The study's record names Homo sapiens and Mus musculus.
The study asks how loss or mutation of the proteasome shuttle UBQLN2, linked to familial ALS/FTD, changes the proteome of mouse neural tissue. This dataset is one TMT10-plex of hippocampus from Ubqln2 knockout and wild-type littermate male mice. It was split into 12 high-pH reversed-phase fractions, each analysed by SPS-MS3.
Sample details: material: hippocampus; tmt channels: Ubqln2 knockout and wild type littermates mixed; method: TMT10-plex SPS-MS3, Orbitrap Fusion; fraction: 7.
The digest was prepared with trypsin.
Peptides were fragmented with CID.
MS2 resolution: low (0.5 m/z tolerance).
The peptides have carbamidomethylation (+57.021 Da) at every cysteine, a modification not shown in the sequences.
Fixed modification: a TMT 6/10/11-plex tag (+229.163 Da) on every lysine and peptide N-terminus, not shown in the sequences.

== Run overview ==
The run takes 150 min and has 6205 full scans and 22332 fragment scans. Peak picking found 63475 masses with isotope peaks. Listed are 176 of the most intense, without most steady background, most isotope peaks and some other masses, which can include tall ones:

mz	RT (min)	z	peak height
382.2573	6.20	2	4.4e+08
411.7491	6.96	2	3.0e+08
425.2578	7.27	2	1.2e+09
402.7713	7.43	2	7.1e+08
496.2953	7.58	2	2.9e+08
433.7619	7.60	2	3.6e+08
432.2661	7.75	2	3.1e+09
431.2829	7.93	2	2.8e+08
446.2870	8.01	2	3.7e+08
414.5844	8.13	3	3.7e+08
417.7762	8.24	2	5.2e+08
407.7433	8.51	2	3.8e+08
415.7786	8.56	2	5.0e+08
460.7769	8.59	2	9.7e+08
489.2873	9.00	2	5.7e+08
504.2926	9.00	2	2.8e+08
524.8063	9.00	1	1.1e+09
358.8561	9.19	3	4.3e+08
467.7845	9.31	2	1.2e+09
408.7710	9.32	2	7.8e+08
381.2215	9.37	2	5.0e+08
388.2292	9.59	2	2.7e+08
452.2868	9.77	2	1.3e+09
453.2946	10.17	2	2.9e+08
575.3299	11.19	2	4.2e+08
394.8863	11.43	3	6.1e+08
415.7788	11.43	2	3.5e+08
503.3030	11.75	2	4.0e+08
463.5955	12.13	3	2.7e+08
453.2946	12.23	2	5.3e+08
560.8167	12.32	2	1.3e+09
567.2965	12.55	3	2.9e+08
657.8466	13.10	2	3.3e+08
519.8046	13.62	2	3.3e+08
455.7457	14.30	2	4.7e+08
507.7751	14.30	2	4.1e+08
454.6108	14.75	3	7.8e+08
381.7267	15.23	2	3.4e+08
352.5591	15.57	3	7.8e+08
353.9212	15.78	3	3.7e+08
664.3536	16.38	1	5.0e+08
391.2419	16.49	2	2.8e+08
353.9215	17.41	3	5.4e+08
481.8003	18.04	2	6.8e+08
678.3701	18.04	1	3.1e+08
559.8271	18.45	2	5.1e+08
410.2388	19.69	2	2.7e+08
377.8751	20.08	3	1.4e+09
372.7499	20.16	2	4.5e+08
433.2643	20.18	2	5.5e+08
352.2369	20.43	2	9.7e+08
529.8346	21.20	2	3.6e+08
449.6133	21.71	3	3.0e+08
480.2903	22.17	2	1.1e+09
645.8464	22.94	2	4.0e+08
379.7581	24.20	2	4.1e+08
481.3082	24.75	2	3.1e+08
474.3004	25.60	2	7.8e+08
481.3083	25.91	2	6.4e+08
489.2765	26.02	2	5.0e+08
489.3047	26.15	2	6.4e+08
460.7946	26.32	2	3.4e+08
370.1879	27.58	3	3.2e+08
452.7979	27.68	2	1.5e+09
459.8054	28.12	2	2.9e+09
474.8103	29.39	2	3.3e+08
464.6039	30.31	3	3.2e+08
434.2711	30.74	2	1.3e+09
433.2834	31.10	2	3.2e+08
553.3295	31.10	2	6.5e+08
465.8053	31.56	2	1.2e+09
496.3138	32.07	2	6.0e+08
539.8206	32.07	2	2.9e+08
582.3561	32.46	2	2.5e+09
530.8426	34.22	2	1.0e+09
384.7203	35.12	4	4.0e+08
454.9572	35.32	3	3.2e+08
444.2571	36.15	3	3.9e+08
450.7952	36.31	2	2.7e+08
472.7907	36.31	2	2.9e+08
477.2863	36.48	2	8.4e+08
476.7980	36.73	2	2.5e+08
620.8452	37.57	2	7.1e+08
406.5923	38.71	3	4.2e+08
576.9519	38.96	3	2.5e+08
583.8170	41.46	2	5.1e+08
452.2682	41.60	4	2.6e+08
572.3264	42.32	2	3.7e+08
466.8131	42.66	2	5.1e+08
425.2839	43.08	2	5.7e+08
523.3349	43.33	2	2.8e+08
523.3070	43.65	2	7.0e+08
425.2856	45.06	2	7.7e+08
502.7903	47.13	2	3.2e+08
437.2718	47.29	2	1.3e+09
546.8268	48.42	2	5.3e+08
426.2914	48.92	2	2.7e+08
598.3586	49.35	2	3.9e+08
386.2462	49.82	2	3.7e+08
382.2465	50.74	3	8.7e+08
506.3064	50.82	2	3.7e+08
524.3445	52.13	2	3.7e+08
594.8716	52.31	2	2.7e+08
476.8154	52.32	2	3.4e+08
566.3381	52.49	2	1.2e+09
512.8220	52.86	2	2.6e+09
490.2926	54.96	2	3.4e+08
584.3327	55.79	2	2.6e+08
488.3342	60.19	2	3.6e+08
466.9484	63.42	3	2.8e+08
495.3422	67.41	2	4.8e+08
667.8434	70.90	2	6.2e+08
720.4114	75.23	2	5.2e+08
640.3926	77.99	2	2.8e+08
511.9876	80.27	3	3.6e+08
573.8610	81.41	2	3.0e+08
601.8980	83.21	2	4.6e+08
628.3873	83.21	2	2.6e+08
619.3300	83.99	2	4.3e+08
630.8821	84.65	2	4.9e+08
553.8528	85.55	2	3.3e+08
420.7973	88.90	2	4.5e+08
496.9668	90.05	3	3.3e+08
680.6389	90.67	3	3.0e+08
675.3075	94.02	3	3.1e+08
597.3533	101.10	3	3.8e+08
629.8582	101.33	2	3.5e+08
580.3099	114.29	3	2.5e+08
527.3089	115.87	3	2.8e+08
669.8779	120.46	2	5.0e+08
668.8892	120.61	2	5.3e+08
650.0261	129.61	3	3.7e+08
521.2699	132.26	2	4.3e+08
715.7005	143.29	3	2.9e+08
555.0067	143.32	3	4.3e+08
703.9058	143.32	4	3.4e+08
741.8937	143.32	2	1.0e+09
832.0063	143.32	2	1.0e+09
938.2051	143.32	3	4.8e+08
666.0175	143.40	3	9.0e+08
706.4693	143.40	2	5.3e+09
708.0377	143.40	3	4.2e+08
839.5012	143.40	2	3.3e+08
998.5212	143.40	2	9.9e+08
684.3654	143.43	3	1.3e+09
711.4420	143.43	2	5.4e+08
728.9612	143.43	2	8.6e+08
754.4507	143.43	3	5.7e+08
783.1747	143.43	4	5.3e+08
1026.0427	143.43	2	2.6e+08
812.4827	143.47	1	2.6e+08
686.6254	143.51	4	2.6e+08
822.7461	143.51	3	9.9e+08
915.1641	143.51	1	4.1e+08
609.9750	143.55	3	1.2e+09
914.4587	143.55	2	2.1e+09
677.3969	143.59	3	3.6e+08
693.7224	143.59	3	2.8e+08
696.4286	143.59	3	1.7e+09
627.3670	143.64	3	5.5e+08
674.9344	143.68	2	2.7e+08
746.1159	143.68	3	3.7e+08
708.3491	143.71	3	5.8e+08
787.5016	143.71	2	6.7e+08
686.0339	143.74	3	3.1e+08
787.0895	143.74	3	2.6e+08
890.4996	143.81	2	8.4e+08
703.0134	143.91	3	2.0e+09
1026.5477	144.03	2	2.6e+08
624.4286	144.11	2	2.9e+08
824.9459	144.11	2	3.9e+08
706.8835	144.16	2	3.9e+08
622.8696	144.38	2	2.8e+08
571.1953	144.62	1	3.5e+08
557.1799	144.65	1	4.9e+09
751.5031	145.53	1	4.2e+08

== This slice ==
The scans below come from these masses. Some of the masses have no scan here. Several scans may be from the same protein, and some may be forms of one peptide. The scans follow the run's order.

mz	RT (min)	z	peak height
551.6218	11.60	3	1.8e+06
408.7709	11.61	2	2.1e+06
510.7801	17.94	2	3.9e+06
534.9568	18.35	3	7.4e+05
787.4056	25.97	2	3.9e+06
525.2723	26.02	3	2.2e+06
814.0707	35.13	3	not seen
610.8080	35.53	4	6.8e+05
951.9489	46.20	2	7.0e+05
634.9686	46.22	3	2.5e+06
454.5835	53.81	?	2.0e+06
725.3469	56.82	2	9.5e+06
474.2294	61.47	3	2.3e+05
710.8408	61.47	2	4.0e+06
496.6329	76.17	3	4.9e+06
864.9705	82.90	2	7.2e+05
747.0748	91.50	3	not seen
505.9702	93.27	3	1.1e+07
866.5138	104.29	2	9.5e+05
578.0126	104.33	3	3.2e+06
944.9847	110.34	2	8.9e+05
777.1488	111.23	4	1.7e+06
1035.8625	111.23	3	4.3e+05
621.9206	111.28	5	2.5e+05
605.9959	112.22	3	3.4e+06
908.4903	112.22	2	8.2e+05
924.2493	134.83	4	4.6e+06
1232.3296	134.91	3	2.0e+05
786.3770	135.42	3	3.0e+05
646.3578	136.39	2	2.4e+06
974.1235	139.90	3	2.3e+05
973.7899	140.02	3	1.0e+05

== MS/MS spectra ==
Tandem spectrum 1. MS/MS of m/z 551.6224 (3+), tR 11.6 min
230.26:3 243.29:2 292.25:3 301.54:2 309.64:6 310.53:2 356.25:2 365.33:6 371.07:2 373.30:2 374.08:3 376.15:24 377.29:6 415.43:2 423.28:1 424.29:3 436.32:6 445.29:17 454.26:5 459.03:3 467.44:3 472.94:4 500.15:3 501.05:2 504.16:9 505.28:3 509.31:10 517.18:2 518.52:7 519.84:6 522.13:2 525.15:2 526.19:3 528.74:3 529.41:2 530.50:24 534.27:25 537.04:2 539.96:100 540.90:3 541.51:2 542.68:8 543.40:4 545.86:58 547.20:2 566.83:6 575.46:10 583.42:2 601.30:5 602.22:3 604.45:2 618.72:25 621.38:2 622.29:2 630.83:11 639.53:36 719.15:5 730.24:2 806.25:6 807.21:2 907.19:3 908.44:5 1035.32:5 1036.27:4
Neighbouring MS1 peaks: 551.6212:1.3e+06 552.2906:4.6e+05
Fragment assignments: y(1) 376.15, y(2) 504.16, y(3)²⁺ 309.64, y(5)²⁺ 424.29, y(7)²⁺ 525.15, b(3) 517.18, b(5) 719.15, b(6) 806.25, b(7)²⁺ 454.26, b(8) 1035.32, b(9)²⁺ 575.46, b(10)²⁺ 639.53, b(7)-H2O²⁺ 445.29, b(8)-H2O²⁺ 509.31, parent-H2O³⁺ 545.86, y(1) isotope 377.29, y(2) isotope 505.28, b(6) isotope 807.21, b(8) isotope 1036.27
Sequence: TDASDSTQNQK
Est. probability: 99%
From: Secreted frizzled-related protein 3 (Frzb, P97401)

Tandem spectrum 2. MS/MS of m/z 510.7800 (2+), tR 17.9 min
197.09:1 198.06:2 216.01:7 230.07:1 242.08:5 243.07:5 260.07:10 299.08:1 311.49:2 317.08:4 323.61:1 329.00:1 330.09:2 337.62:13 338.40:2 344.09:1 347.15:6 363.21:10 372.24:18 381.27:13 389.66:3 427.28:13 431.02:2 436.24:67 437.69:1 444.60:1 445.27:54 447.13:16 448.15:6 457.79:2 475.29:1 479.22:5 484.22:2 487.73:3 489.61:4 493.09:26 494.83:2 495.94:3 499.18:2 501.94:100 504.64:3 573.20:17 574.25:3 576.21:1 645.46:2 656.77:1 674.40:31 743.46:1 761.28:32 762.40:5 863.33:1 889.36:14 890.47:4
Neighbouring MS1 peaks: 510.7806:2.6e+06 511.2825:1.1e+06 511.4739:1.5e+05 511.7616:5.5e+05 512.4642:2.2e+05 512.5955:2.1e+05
Fragment assignments: y(2) 260.07, y(3) 347.15, b(2) 445.27, b(3) 573.20, b(4) 674.40, b(5) 761.28, b(6) 889.36, y(2)-H2O 242.08, y(3)-NH3 330.09, b(2)-H2O 427.28, parent-H2O²⁺ 501.94, b(3) isotope 574.25, b(5) isotope 762.40, b(6) isotope 890.47
Sequence: NTQTSQI
Est. probability: 99%
From: BRISC complex subunit Abraxas 2 (Abraxas2, Q3TCJ1)

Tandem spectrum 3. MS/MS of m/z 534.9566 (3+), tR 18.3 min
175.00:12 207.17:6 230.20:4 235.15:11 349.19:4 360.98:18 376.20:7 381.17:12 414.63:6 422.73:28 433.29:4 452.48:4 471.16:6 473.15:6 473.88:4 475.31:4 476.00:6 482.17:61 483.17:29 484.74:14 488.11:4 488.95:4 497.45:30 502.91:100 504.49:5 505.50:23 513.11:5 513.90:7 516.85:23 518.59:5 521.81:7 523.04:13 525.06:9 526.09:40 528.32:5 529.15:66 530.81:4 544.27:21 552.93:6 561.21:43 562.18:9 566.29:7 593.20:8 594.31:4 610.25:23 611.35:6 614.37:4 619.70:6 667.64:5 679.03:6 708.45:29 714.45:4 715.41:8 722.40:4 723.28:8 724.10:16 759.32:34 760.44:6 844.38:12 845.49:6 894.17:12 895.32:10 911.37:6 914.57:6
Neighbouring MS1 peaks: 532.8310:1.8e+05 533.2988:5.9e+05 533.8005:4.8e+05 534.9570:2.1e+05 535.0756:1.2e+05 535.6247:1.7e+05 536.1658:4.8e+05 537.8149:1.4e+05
Fragment assignments: y(1) 175.00, y(4) 482.17, y(5) 610.25, y(7) 844.38, y(7)²⁺ 422.73, b(3) 544.27, b(5) 759.32, b(7)²⁺ 497.45, b(8)²⁺ 561.21, y(5)-NH3 593.20, b(3)-H2O 526.09, parent-H2O³⁺ 529.15, y(5)-NH3 isotope 594.31, y(5) isotope 611.35, b(5) isotope 760.44, y(7) isotope 845.49
Sequence: NAESQPHQPPLR
Est. probability: 85%
From: a variant or close relative of Regulating synaptic membrane exocytosis protein 1 (Rims1, Q99NE5)

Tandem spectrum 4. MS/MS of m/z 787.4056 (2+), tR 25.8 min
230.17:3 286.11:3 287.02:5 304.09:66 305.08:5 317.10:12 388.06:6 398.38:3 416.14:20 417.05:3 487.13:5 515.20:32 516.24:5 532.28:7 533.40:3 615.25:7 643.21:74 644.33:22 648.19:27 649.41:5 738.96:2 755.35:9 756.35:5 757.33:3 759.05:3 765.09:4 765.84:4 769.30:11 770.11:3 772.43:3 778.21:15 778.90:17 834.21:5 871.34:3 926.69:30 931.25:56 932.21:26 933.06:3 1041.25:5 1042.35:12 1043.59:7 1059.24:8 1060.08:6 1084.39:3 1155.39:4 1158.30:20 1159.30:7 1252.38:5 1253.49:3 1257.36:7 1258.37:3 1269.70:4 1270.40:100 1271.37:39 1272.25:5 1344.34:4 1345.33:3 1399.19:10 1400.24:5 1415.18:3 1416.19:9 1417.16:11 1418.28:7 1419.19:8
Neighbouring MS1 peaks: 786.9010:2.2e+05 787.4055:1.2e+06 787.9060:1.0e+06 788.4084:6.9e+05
Fragment assignments: y(2) 304.09, y(6) 648.19, y(8) 834.21, y(9) 931.25, y(10) 1059.24, y(11) 1158.30, y(12) 1257.36, b(1) 317.10, b(2) 416.14, b(3) 515.20, b(4) 643.21, b(9) 1084.39, b(10) 1155.39, b(11) 1270.40, y(2)-H2O 286.11, y(2)-NH3 287.02, y(7)-H2O 759.05, y(10)-H2O 1041.25, y(10)-NH3 1042.35, b(11)-H2O 1252.38, a(2) 388.06, a(3) 487.13, a(4) 615.25, a(6) 769.30, parent-H2O²⁺ 778.21, b(2) isotope 417.05, b(3) isotope 516.24, b(4) isotope 644.33, y(9) isotope 932.21, y(10) isotope 1060.08, y(11) isotope 1159.30, y(12) isotope 1258.37, b(11) isotope 1271.37
Sequence: SVVQPGEGTADER
Est. probability: 99%
From: Regulating synaptic membrane exocytosis protein 1 (Rims1, Q99NE5)

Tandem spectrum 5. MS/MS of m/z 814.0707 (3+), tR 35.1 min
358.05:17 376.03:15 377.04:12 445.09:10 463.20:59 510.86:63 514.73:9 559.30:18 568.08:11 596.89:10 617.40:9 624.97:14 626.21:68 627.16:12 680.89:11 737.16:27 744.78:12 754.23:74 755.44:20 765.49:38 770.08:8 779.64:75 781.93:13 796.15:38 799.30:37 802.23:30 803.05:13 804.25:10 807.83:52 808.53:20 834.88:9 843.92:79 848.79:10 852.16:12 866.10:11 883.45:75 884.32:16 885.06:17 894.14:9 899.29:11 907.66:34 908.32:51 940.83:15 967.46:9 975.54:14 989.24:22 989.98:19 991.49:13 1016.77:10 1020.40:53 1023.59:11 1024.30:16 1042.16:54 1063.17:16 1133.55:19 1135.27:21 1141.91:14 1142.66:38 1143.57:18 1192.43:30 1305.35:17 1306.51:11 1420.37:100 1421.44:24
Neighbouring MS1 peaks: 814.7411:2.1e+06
Fragment assignments: y(1) 376.03, y(2) 463.20, y(3) 626.21, y(4) 754.23, y(5) 883.45, y(6) 1020.40, y(6)²⁺ 510.86, y(7) 1135.27, y(8)²⁺ 624.97, y(15)²⁺ 940.83, y(16)²⁺ 991.49, y(17)²⁺ 1042.16, b(1) 358.05, b(4) 617.40, b(10) 1192.43, b(10)²⁺ 596.89, b(11) 1305.35, b(12) 1420.37, b(13)²⁺ 779.64, b(14)²⁺ 843.92, b(15)²⁺ 908.32, b(16)²⁺ 989.24, y(2)-H2O 445.09, b(14)-H2O²⁺ 834.88, y(3) isotope 627.16, y(5) isotope 884.32, b(11) isotope 1306.51, b(12) isotope 1421.44
Sequence: QTTGSGSSQELDHEQYSK
Est. probability: 99%
From: Regulating synaptic membrane exocytosis protein 1 (Rims1, Q99NE5)

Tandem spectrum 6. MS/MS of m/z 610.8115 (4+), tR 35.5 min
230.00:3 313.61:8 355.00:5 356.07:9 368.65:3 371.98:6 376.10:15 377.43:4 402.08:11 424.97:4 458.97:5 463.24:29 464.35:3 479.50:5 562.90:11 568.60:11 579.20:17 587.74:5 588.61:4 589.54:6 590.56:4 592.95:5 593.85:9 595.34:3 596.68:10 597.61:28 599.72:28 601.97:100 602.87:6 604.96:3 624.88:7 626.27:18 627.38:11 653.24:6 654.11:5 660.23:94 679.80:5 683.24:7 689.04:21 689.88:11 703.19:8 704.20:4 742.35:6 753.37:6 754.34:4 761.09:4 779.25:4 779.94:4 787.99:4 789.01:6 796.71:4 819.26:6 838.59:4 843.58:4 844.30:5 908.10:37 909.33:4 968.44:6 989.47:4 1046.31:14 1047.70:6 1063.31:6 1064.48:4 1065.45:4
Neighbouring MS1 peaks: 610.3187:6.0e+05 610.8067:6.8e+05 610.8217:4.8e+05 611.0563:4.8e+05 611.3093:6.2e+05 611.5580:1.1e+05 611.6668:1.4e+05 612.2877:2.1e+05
Same neutral mass as scan 5, in a different charge state and at about the same time. Recurring here: that scan's b(10)²⁺, b(13)²⁺, b(15)²⁺, b(16)²⁺, y(1), y(2) and y(3).
Fragment assignments: y(1) 376.10, y(2) 463.24, y(3) 626.27, y(7)²⁺ 568.60, y(10)²⁺ 753.37, b(9) 1063.31, b(10)²⁺ 596.68, b(13)²⁺ 779.25, b(15)²⁺ 908.10, b(16)²⁺ 989.47, y(2) isotope 464.35, b(9) isotope 1064.48
Sequence: QTTGSGSSQELDHEQYSK
Est. probability: 90%
From: Regulating synaptic membrane exocytosis protein 1 (Rims1, Q99NE5)

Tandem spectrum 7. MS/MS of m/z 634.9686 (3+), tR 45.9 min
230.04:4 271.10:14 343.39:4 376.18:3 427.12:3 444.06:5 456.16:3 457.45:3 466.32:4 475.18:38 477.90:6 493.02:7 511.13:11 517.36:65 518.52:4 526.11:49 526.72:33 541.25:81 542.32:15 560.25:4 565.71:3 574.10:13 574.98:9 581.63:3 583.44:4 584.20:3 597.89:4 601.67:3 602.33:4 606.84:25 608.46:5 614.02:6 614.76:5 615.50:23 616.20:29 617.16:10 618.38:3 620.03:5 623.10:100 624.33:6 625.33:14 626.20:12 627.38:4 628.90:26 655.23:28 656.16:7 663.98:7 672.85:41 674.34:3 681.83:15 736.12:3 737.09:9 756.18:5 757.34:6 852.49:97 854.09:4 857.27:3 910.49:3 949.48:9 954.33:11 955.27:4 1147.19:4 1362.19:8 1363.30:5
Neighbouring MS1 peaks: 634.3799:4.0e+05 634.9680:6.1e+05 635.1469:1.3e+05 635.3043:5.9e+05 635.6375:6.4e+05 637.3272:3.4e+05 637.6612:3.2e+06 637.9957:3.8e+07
Fragment assignments: y(4) 444.06, y(5) 541.25, y(5)²⁺ 271.10, y(6) 655.23, y(7) 756.18, y(8) 857.27, y(9) 954.33, y(9)²⁺ 477.90, y(10)²⁺ 526.11, y(14)²⁺ 757.34, b(4) 737.09, b(5) 852.49, b(6) 949.48, b(6)²⁺ 475.18, b(8)²⁺ 574.10, b(10)²⁺ 681.83, y(10)-H2O²⁺ 517.36, b(10)-H2O²⁺ 672.85, b(9)-H2O²⁺ or b(9)-NH3²⁺ 616.20, parent-H2O³⁺ 628.90, y(5) isotope 542.32, y(6) isotope 656.16, y(9) isotope 955.27
Sequence: CMTDDPPTTNPPTAR
Est. probability: 99%
From: NADH dehydrogenase [ubiquinone] 1 alpha subcomplex subunit 12 (Ndufa12, Q7TMF3)

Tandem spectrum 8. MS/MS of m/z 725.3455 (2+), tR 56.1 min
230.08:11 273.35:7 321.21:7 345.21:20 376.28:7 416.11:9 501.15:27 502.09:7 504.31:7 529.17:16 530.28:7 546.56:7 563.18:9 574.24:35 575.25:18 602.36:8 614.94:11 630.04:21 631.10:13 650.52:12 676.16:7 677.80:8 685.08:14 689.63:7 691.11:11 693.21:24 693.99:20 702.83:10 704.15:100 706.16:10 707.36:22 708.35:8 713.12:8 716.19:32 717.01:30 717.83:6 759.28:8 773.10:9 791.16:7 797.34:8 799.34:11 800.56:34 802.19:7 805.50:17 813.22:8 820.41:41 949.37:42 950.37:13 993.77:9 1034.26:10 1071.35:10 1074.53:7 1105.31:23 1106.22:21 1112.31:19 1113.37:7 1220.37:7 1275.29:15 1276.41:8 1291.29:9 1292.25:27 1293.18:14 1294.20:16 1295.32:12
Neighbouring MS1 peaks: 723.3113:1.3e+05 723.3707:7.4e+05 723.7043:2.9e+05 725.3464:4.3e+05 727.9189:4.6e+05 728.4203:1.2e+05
Fragment assignments: y(3) 501.15, y(4) 630.04, y(5) 759.28, y(7) 1034.26, y(8) 1105.31, b(1) 345.21, b(2) 416.11, b(3) 563.18, b(4) 691.11, b(5) 820.41, b(6) 949.37, b(7) 1112.31, b(8) 1275.29, y(2)-NH3 321.21, b(5)-H2O 802.19, parent-H2O²⁺ 716.19, y(3) isotope 502.09, b(6) isotope 950.37, b(7) isotope 1113.37, b(8) isotope 1276.41
Sequence: DAFQEEYYR
Est. probability: 99%
From: 1-acyl-sn-glycerol-3-phosphate acyltransferase delta (Agpat4, Q8K4X7)

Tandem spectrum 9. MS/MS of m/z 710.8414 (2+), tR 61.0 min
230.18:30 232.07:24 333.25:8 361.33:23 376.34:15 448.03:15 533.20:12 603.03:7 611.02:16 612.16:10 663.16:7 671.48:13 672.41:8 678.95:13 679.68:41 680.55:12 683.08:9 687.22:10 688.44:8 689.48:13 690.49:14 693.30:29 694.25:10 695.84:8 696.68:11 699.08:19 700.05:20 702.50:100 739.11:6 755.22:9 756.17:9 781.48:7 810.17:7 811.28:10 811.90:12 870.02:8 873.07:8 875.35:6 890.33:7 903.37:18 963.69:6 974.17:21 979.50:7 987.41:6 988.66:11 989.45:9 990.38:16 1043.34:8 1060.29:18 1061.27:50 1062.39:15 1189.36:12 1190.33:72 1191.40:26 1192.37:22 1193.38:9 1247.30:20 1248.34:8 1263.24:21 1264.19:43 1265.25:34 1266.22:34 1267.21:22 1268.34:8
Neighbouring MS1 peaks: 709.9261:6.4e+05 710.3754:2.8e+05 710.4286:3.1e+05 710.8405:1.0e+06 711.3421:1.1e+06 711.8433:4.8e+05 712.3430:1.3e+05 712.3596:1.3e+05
Fragment assignments: y(2) 232.07, y(8) 810.17, b(2) 448.03, b(3) 611.02, b(5) 755.22, b(9) 1189.36, a(1) 333.25, b(1) or y(3) 361.33, y(10) or b(8) 1060.29
Sequence: MSYSGFSAEGR
Est. probability: 98%
From: BRISC complex subunit Abraxas 2 (Abraxas2, Q3TCJ1)

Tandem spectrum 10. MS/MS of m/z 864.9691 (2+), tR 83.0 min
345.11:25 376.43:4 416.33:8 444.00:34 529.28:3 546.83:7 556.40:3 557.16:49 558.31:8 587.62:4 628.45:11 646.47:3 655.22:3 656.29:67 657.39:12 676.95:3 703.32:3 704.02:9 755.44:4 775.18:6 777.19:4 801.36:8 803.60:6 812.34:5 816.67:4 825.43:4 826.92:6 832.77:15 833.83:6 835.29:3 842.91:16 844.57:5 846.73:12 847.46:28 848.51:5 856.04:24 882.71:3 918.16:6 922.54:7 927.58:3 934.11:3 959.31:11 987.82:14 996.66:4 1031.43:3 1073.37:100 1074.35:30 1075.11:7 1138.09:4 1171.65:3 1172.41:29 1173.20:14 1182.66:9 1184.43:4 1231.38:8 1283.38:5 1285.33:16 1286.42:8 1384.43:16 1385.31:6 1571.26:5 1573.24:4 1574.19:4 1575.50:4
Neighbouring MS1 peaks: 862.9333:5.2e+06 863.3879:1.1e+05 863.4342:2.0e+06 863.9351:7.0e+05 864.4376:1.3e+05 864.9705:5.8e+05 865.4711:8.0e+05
Fragment assignments: y(8) 847.46, y(10) 1073.37, y(11) 1172.41, y(12) 1285.33, y(13) 1384.43, b(1) 345.11, b(2) 444.00, b(3) 557.16, b(4) 656.29, b(9) 1182.66, b(10) 1283.38, y(9)-NH3 959.31, a(2) 416.33, a(4) 628.45, parent-H2O²⁺ 856.04, b(3) isotope 558.31, b(4) isotope 657.39, y(8) isotope 848.51, y(10) isotope 1074.35, y(12) isotope 1286.42, y(13) isotope 1385.31
Sequence: DVIVPENGETIGTR
Est. probability: 99%
From: Dual serine/threonine and tyrosine protein kinase (Dstyk, Q6XUX1)

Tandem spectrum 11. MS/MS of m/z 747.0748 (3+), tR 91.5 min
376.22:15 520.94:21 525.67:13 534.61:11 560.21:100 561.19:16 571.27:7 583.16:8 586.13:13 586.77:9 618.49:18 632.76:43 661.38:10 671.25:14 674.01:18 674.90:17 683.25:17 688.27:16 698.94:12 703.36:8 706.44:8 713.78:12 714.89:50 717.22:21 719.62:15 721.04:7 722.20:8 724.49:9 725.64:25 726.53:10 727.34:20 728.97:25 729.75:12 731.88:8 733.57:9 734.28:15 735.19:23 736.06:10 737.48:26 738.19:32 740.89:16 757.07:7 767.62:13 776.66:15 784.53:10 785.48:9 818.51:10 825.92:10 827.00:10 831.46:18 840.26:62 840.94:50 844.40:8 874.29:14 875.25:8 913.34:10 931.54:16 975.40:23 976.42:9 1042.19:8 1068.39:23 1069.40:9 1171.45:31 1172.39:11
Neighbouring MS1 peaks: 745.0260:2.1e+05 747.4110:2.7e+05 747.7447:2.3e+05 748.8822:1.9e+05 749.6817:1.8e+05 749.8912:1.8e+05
Fragment assignments: y(1) 376.22, y(3) 560.21, y(4) 688.27, y(5) 874.29, y(6) 975.40, y(8) 1171.45, y(8)²⁺ 586.13, b(6) 844.40, b(8) 1068.39, b(8)²⁺ 534.61, b(9)²⁺ 583.16, b(10)²⁺ 632.76, b(11)²⁺ 683.25, b(13)²⁺ 840.26, y(4)-NH3 671.25, b(7)-H2O 913.34, b(8)-H2O²⁺ 525.67, b(13)-H2O²⁺ 831.46, y(3) isotope 561.19, y(5) isotope 875.25, y(6) isotope 976.42, b(8) isotope 1069.40, y(8) isotope 1172.39
Sequence: ETSPISSHPVTWQPSK
Est. probability: 99%
From: Regulating synaptic membrane exocytosis protein 1 (Rims1, Q99NE5)

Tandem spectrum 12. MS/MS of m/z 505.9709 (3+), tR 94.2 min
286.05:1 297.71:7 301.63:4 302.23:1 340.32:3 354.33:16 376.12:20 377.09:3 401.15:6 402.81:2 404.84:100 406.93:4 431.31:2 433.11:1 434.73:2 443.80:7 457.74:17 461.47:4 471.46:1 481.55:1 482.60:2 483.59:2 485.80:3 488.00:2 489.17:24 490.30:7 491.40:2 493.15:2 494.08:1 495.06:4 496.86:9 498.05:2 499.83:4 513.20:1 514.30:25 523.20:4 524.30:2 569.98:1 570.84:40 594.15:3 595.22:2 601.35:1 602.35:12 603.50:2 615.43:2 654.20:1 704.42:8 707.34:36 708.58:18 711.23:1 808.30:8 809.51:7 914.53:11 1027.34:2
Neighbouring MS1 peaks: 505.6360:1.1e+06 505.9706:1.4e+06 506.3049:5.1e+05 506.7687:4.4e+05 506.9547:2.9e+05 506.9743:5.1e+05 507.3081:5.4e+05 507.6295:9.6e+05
Fragment assignments: y(1) 376.12, y(2) 489.17, y(3) 602.35, y(3)²⁺ 301.63, y(5)²⁺ 406.93, b(4) 704.42, b(5)²⁺ 401.15, b(6) 914.53, b(6)²⁺ 457.74, b(7)²⁺ 514.30, b(8)²⁺ 570.84, y(1) isotope 377.09, y(2) isotope 490.30, y(3) isotope 603.50
Sequence: QGCEPILIK
Est. probability: 99%
From: Secreted frizzled-related protein 3 (Frzb, P97401)

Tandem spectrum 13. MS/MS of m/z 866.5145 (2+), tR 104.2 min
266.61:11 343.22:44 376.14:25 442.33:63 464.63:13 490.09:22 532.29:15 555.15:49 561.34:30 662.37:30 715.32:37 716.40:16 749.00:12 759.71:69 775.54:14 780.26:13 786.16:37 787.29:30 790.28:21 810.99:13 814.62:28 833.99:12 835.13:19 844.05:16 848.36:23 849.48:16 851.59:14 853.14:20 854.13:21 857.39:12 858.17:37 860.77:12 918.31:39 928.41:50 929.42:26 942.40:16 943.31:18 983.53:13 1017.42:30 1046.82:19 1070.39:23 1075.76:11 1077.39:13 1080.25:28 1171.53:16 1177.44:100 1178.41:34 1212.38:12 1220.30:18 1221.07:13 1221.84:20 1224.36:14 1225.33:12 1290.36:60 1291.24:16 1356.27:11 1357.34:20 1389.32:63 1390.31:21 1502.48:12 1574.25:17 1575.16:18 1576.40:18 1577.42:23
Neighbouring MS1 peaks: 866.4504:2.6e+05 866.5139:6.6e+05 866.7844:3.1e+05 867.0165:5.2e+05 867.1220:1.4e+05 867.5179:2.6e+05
Fragment assignments: y(1) 376.14, y(2) 490.09, y(3) 561.34, y(4) 662.37, y(5) 790.28, y(6) 918.31, y(7) 1017.42, y(8) 1177.44, y(9) 1290.36, y(10) 1389.32, b(1) 343.22, b(2) 442.33, b(3) 555.15, b(4) 715.32, b(6) 942.40, b(7) 1070.39, b(8) 1171.53, parent-H2O²⁺ 857.39, parent-NH3²⁺ 858.17, b(4) isotope 716.40, y(8) isotope 1178.41, y(9) isotope 1291.24, y(10) isotope 1390.31
Sequence: IVICVQQTANK
Est. probability: 99%
From: Rab GTPase-activating protein 1 (Rabgap1, A2AWA9)

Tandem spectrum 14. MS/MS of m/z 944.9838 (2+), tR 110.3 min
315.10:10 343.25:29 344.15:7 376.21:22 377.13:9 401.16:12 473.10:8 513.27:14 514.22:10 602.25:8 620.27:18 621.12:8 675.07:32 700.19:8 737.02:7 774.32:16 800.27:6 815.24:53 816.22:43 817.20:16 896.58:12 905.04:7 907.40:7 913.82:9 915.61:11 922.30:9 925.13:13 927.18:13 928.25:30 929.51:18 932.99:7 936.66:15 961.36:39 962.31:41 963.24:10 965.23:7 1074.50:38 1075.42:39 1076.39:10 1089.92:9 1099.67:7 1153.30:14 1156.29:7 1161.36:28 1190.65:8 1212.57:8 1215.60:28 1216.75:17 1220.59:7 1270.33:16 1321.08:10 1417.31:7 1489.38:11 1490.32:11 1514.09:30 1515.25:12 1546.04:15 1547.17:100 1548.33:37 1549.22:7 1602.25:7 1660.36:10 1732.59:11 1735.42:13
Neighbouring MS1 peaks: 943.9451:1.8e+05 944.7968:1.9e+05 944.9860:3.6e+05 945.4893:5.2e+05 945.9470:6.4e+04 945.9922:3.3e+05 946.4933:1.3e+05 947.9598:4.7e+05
Fragment assignments: y(1) 376.21, y(3) 620.27, y(6) 961.36, y(7) 1074.50, y(11)²⁺ 774.32, b(1) 343.25, b(4) 700.19, b(5) 815.24, b(6) 928.25, y(2)-H2O 473.10, y(3)-H2O 602.25, a(1) 315.10, y(3) isotope 621.12
Sequence: IPMEDIPEDEDK
Est. probability: 98%
From: 1-acyl-sn-glycerol-3-phosphate acyltransferase delta (Agpat4, Q8K4X7)

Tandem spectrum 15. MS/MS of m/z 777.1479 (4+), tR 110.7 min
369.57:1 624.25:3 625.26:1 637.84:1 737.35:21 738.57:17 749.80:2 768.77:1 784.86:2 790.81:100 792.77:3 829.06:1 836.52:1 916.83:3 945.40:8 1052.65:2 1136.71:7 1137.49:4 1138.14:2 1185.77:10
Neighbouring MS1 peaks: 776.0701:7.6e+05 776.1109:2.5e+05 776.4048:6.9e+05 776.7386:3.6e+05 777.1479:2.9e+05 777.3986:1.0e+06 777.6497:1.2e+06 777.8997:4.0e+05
Fragment assignments: y(18)²⁺ 792.77, y(20)²⁺ 916.83, y(21)²⁺ 945.40, y(23)²⁺ 1052.65, y(25)²⁺ 1136.71, b(4) 624.25, b(5) 737.35, b(25)²⁺ 1185.77, y(26)³⁺ or b(25)³⁺ 790.81, b(4) isotope 625.26
Sequence: LPLALPPASQGCSSGGSGSSAGGSGNPRPPR
Est. probability: 90%
From: Hsp70-binding protein 1 (Hspbp1, Q99P31)

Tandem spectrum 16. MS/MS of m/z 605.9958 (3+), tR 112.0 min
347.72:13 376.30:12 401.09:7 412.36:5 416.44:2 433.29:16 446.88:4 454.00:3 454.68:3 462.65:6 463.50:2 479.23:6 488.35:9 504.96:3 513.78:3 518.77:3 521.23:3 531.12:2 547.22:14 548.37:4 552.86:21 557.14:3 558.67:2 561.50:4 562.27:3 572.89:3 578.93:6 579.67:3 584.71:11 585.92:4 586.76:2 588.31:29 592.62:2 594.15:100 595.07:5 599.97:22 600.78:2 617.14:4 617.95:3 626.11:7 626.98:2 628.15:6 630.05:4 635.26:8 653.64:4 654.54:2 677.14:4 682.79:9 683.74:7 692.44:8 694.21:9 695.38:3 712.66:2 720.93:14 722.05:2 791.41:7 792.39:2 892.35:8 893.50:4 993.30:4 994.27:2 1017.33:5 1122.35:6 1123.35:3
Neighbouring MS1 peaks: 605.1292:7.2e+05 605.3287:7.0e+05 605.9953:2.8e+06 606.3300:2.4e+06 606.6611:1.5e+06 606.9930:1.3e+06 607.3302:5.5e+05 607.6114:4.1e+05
Fragment assignments: y(1) 376.30, y(2) 433.29, y(3) 547.22, y(4) 694.21, y(4)²⁺ 347.72, y(6)²⁺ 462.65, b(3) 628.15, b(4) 791.41, b(5) 892.35, b(6) 993.30, b(7) 1122.35, b(8)²⁺ 635.26, b(10)²⁺ 720.93, b(6)-H2O²⁺ 488.35, b(7)-H2O²⁺ 552.86, parent-H2O³⁺ 599.97, y(3) isotope 548.37, y(4) isotope 695.38, b(4) isotope 792.39, b(5) isotope 893.50, b(6) isotope 994.27, b(7) isotope 1123.35
Sequence: WVIYTTEM(+15.99)NGK
Est. probability: 99%
From: NADH dehydrogenase [ubiquinone] 1 alpha subcomplex subunit 12 (Ndufa12, Q7TMF3)

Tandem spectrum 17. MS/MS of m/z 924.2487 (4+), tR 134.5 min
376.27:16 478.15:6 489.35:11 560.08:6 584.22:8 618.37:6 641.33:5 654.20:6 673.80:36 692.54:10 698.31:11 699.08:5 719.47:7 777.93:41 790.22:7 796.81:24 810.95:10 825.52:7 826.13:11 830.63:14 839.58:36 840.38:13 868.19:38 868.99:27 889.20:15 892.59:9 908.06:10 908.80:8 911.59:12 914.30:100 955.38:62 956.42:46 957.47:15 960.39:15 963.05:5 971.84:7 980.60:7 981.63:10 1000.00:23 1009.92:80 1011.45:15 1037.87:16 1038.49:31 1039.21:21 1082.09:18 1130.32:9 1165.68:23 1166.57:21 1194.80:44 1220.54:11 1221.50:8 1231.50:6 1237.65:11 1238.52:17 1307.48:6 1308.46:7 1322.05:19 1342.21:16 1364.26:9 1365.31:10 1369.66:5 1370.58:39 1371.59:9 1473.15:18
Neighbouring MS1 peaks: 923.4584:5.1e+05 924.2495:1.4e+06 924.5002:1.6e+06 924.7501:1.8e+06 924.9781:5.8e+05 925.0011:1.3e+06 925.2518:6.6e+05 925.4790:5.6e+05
Fragment assignments: y(1) 376.27, y(14)²⁺ 868.19, y(15)²⁺ 911.59, y(17)²⁺ 1009.92, y(17)³⁺ 673.80, y(18)²⁺ 1038.49, y(18)³⁺ 692.54, y(21)²⁺ 1165.68, y(22)³⁺ 796.81, y(23)³⁺ 825.52, y(25)²⁺ 1322.05, y(26)²⁺ 1370.58, y(26)³⁺ 914.30, b(4) 584.22, b(5) 641.33, b(6) 698.31, b(8) 955.38, b(12) 1307.48, b(20)²⁺ 980.60, b(21)-H2O²⁺ or y(28)³⁺ 1000.00, b(11) or b(25)²⁺ 1220.54, y(23)²⁺ or y(9)-H2O 1237.65, b(8) isotope 956.42
Sequence: VALAGGPCPPASGPASGPVSGPPVERPPLATDEK
Est. probability: 90%
From: F-box/LRR-repeat protein 16 (Fbxl16, A2RT62)

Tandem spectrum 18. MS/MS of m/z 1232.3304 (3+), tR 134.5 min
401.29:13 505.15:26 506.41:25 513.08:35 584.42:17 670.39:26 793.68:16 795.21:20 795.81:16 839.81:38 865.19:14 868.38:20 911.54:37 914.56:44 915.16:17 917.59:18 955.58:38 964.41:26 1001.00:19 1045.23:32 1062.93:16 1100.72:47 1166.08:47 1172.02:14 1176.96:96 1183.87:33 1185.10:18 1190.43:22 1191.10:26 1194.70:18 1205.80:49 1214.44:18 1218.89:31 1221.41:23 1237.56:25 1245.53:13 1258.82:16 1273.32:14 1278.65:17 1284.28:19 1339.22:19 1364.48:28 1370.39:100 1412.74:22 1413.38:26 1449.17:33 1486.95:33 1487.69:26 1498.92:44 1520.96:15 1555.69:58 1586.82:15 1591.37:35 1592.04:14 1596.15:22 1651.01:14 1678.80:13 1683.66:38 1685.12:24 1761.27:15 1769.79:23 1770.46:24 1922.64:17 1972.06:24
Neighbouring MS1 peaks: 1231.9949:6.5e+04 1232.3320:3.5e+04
Fragment assignments: y(2) 505.15, y(15)²⁺ 911.54, y(21)²⁺ 1166.08, y(24)²⁺ 1273.32, y(26)²⁺ 1370.39, y(28)²⁺ 1498.92, y(30)²⁺ 1555.69, y(31)²⁺ 1591.37, y(33)²⁺ 1683.66, b(3) 513.08, b(4) 584.42, b(7) 795.21, b(8) 955.58, b(13) 1364.48, b(30)²⁺ 1486.95, y(23)²⁺ or y(9)-H2O 1237.56, b(32)-NH3²⁺ or b(32)-H2O²⁺ 1586.82
Sequence: VALAGGPCPPASGPASGPVSGPPVERPPLATDEK at M+1
Est. probability: 90%
From: F-box/LRR-repeat protein 16 (Fbxl16, A2RT62)

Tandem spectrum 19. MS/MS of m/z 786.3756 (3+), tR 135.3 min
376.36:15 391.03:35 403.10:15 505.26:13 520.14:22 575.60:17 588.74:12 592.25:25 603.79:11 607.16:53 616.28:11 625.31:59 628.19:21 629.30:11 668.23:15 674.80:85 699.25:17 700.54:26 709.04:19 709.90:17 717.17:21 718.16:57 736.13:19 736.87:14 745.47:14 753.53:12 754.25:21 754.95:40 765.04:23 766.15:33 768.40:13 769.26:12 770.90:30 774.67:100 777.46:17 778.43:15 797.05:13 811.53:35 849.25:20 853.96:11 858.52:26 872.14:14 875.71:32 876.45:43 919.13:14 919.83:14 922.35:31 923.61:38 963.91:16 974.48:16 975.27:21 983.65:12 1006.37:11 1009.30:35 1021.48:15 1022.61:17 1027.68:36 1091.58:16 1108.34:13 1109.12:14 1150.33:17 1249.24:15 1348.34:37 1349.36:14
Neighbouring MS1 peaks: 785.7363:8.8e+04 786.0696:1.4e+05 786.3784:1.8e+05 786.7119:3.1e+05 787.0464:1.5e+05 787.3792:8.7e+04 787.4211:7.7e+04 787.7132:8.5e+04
Fragment assignments: y(3) 391.03, y(4) 520.14, y(5) 607.16, y(6) 736.13, y(7) 849.25, y(8) 1009.30, y(8)²⁺ 505.26, y(9) 1108.34, b(7) 1021.48, b(8) 1150.33, b(9)²⁺ 625.31, b(10)²⁺ 674.80, b(11)²⁺ 754.95, b(12)²⁺ 811.53, b(13)²⁺ 875.71, b(14)²⁺ 919.83, b(16)²⁺ 1027.68, y(6)-H2O 718.16, b(9)-H2O²⁺ or a(4) 616.28
Sequence: NNADTLYEVVCLESESER
Est. probability: 99%
From: Rab GTPase-activating protein 1 (Rabgap1, A2AWA9)

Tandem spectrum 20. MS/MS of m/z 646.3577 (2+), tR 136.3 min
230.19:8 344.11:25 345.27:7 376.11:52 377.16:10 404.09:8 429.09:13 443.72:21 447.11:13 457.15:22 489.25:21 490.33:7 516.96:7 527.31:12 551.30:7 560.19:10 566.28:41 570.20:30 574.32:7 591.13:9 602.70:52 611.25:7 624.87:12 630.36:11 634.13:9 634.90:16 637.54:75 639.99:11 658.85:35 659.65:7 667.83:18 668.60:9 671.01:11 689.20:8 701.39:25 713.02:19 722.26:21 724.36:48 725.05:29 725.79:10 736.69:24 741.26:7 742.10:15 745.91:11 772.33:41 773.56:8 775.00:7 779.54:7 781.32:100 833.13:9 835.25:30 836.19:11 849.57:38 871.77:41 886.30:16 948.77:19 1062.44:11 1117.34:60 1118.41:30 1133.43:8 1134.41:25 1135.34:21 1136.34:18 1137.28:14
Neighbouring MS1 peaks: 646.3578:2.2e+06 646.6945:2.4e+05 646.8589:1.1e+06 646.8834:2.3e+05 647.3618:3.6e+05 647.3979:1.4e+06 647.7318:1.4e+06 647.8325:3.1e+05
Fragment assignments: y(5) 591.13, y(6) 722.26, y(7) 835.25, b(1) 344.11, b(2) 457.15, b(3) 570.20, b(4) 701.39, b(5) 772.33, b(8) 1117.34, y(3)-NH3 404.09, y(5)-NH3 574.32, a(2) 429.09, parent-H2O²⁺ 637.54, y(7) isotope 836.19, b(8) isotope 1118.41
Sequence: NIIMAVMDR
Est. probability: 99%
From: Regulating synaptic membrane exocytosis protein 1 (Rims1, Q99NE5)

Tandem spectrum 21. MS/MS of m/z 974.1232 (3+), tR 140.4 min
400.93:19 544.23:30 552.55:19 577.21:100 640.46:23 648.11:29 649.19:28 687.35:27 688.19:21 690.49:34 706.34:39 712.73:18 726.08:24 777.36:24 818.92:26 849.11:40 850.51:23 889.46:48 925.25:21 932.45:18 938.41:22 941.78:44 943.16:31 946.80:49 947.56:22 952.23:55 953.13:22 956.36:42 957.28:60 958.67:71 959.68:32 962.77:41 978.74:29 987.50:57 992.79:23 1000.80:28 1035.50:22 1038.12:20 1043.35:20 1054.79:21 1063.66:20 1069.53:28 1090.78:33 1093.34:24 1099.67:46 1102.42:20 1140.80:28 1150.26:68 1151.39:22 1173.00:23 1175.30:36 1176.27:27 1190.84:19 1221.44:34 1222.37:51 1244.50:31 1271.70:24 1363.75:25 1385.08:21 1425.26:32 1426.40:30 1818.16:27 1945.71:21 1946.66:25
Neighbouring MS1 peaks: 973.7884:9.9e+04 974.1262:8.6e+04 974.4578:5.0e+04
Fragment assignments: y(4) 577.21, y(5) 706.34, y(6) 777.36, y(9)²⁺ 552.55, y(11)²⁺ 690.49, y(20)²⁺ 1190.84, b(3) 687.35, b(6) 987.50, b(7) 1150.26, b(8) 1221.44, b(20)²⁺ 1244.50, b(7) isotope 1151.39
Sequence: FYFNGEYAGFDEM(+15.99)QPTAESGGK at M+1
Est. probability: 75%
Other candidates: FYFN(+0.98)GEYAGFDEM(+15.99)QPTAESGGK (prob. 10%)
From: Phosphoserine phosphatase (Psph, Q99LS3)

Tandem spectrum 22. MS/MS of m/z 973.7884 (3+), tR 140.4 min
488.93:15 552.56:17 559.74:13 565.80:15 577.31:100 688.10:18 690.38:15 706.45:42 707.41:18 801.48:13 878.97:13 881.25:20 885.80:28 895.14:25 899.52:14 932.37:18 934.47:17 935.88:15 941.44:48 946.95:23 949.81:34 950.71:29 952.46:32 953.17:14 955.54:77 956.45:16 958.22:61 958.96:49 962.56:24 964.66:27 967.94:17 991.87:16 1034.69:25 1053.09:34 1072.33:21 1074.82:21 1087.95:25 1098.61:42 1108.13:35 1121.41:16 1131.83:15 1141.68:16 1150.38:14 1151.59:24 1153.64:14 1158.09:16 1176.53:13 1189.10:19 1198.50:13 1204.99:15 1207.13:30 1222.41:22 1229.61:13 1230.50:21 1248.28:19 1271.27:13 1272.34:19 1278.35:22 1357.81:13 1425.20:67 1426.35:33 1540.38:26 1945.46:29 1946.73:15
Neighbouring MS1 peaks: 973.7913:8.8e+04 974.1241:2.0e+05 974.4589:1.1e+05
Fragment assignments: y(4) 577.31, y(5) 706.45, y(11)²⁺ 690.38, y(15)²⁺ 885.80, b(7) 1150.38, b(9) 1278.35, b(11) 1540.38, b(16)²⁺ 1072.33, b(17)-H2O²⁺ 1098.61, b(21)²⁺ or y(21)²⁺ 1272.34, parent-H2O³⁺ 967.94, y(5) isotope 707.41
Sequence: FYFNGEYAGFDEM(+15.99)QPTAESGGK
Est. probability: 90%
From: Phosphoserine phosphatase (Psph, Q99LS3)

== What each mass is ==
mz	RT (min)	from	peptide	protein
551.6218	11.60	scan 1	TDASDSTQNQK	Frzb
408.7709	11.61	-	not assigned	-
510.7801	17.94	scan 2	NTQTSQI	Abraxas2
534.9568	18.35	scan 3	NAESQPHQPPLR	a variant or close relative of Rims1
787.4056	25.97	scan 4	SVVQPGEGTADER	Rims1
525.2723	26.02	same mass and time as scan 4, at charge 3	SVVQPGEGTADER	Rims1
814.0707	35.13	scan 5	QTTGSGSSQELDHEQYSK	Rims1
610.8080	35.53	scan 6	QTTGSGSSQELDHEQYSK	Rims1
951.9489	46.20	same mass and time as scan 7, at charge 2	CMTDDPPTTNPPTAR	Ndufa12
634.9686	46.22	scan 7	CMTDDPPTTNPPTAR	Ndufa12
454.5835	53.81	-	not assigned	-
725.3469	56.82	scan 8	DAFQEEYYR	Agpat4
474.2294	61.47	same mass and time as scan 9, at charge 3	MSYSGFSAEGR	Abraxas2
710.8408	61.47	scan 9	MSYSGFSAEGR	Abraxas2
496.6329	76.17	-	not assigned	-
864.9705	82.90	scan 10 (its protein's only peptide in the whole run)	DVIVPENGETIGTR	Dstyk (rests on one peptide)
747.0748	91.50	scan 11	ETSPISSHPVTWQPSK	Rims1
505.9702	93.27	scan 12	QGCEPILIK	Frzb
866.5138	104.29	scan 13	IVICVQQTANK	Rabgap1
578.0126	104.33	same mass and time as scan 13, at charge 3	IVICVQQTANK	Rabgap1
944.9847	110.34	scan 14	IPMEDIPEDEDK	Agpat4
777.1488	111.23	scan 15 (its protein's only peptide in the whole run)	LPLALPPASQGCSSGGSGSSAGGSGNPRPPR	Hspbp1 (rests on one peptide)
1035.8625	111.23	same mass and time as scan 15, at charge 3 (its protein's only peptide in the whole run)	LPLALPPASQGCSSGGSGSSAGGSGNPRPPR	Hspbp1 (rests on one peptide)
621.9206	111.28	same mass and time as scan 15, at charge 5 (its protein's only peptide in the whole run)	LPLALPPASQGCSSGGSGSSAGGSGNPRPPR	Hspbp1 (rests on one peptide)
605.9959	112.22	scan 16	WVIYTTEM(+15.99)NGK	Ndufa12
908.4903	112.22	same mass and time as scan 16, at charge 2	WVIYTTEM(+15.99)NGK	Ndufa12
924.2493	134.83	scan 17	VALAGGPCPPASGPASGPVSGPPVERPPLATDEK	Fbxl16
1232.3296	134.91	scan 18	VALAGGPCPPASGPASGPVSGPPVERPPLATDEK at M+1	Fbxl16
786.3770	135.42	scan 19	NNADTLYEVVCLESESER	Rabgap1
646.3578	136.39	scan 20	NIIMAVMDR	Rims1
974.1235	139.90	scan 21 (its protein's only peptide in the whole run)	FYFNGEYAGFDEM(+15.99)QPTAESGGK at M+1 (modification uncertain)	Psph (rests on one peptide)
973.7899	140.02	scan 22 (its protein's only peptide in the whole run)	FYFNGEYAGFDEM(+15.99)QPTAESGGK	Psph (rests on one peptide)

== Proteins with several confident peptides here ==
- Scans 1 and 12: 2 peptides of Secreted frizzled-related protein 3 (Frzb, P97401). These scans cover residues 117-125 and 301-311 of its 323 residues.
- Scans 2 and 9: 2 peptides of BRISC complex subunit Abraxas 2 (Abraxas2, Q3TCJ1). These scans cover residues 283-293 and 409-415 of its 415 residues.
- Scans 3, 4, 5, 6, 11 and 20: 5 peptides of Regulating synaptic membrane exocytosis protein 1 (Rims1, Q99NE5) or of its close relatives.
- Scans 7 and 16: 2 peptides of NADH dehydrogenase [ubiquinone] 1 alpha subcomplex subunit 12 (Ndufa12, Q7TMF3). These scans cover residues 61-71 and 92-106 of its 145 residues.
- Scans 8 and 14: 2 peptides of 1-acyl-sn-glycerol-3-phosphate acyltransferase delta (Agpat4, Q8K4X7). These scans cover residues 258-269 and 282-290 of its 378 residues.
- Scans 13 and 19: 2 peptides of Rab GTPase-activating protein 1 (Rabgap1, A2AWA9). These scans cover residues 324-334 and 461-478 of its 1064 residues.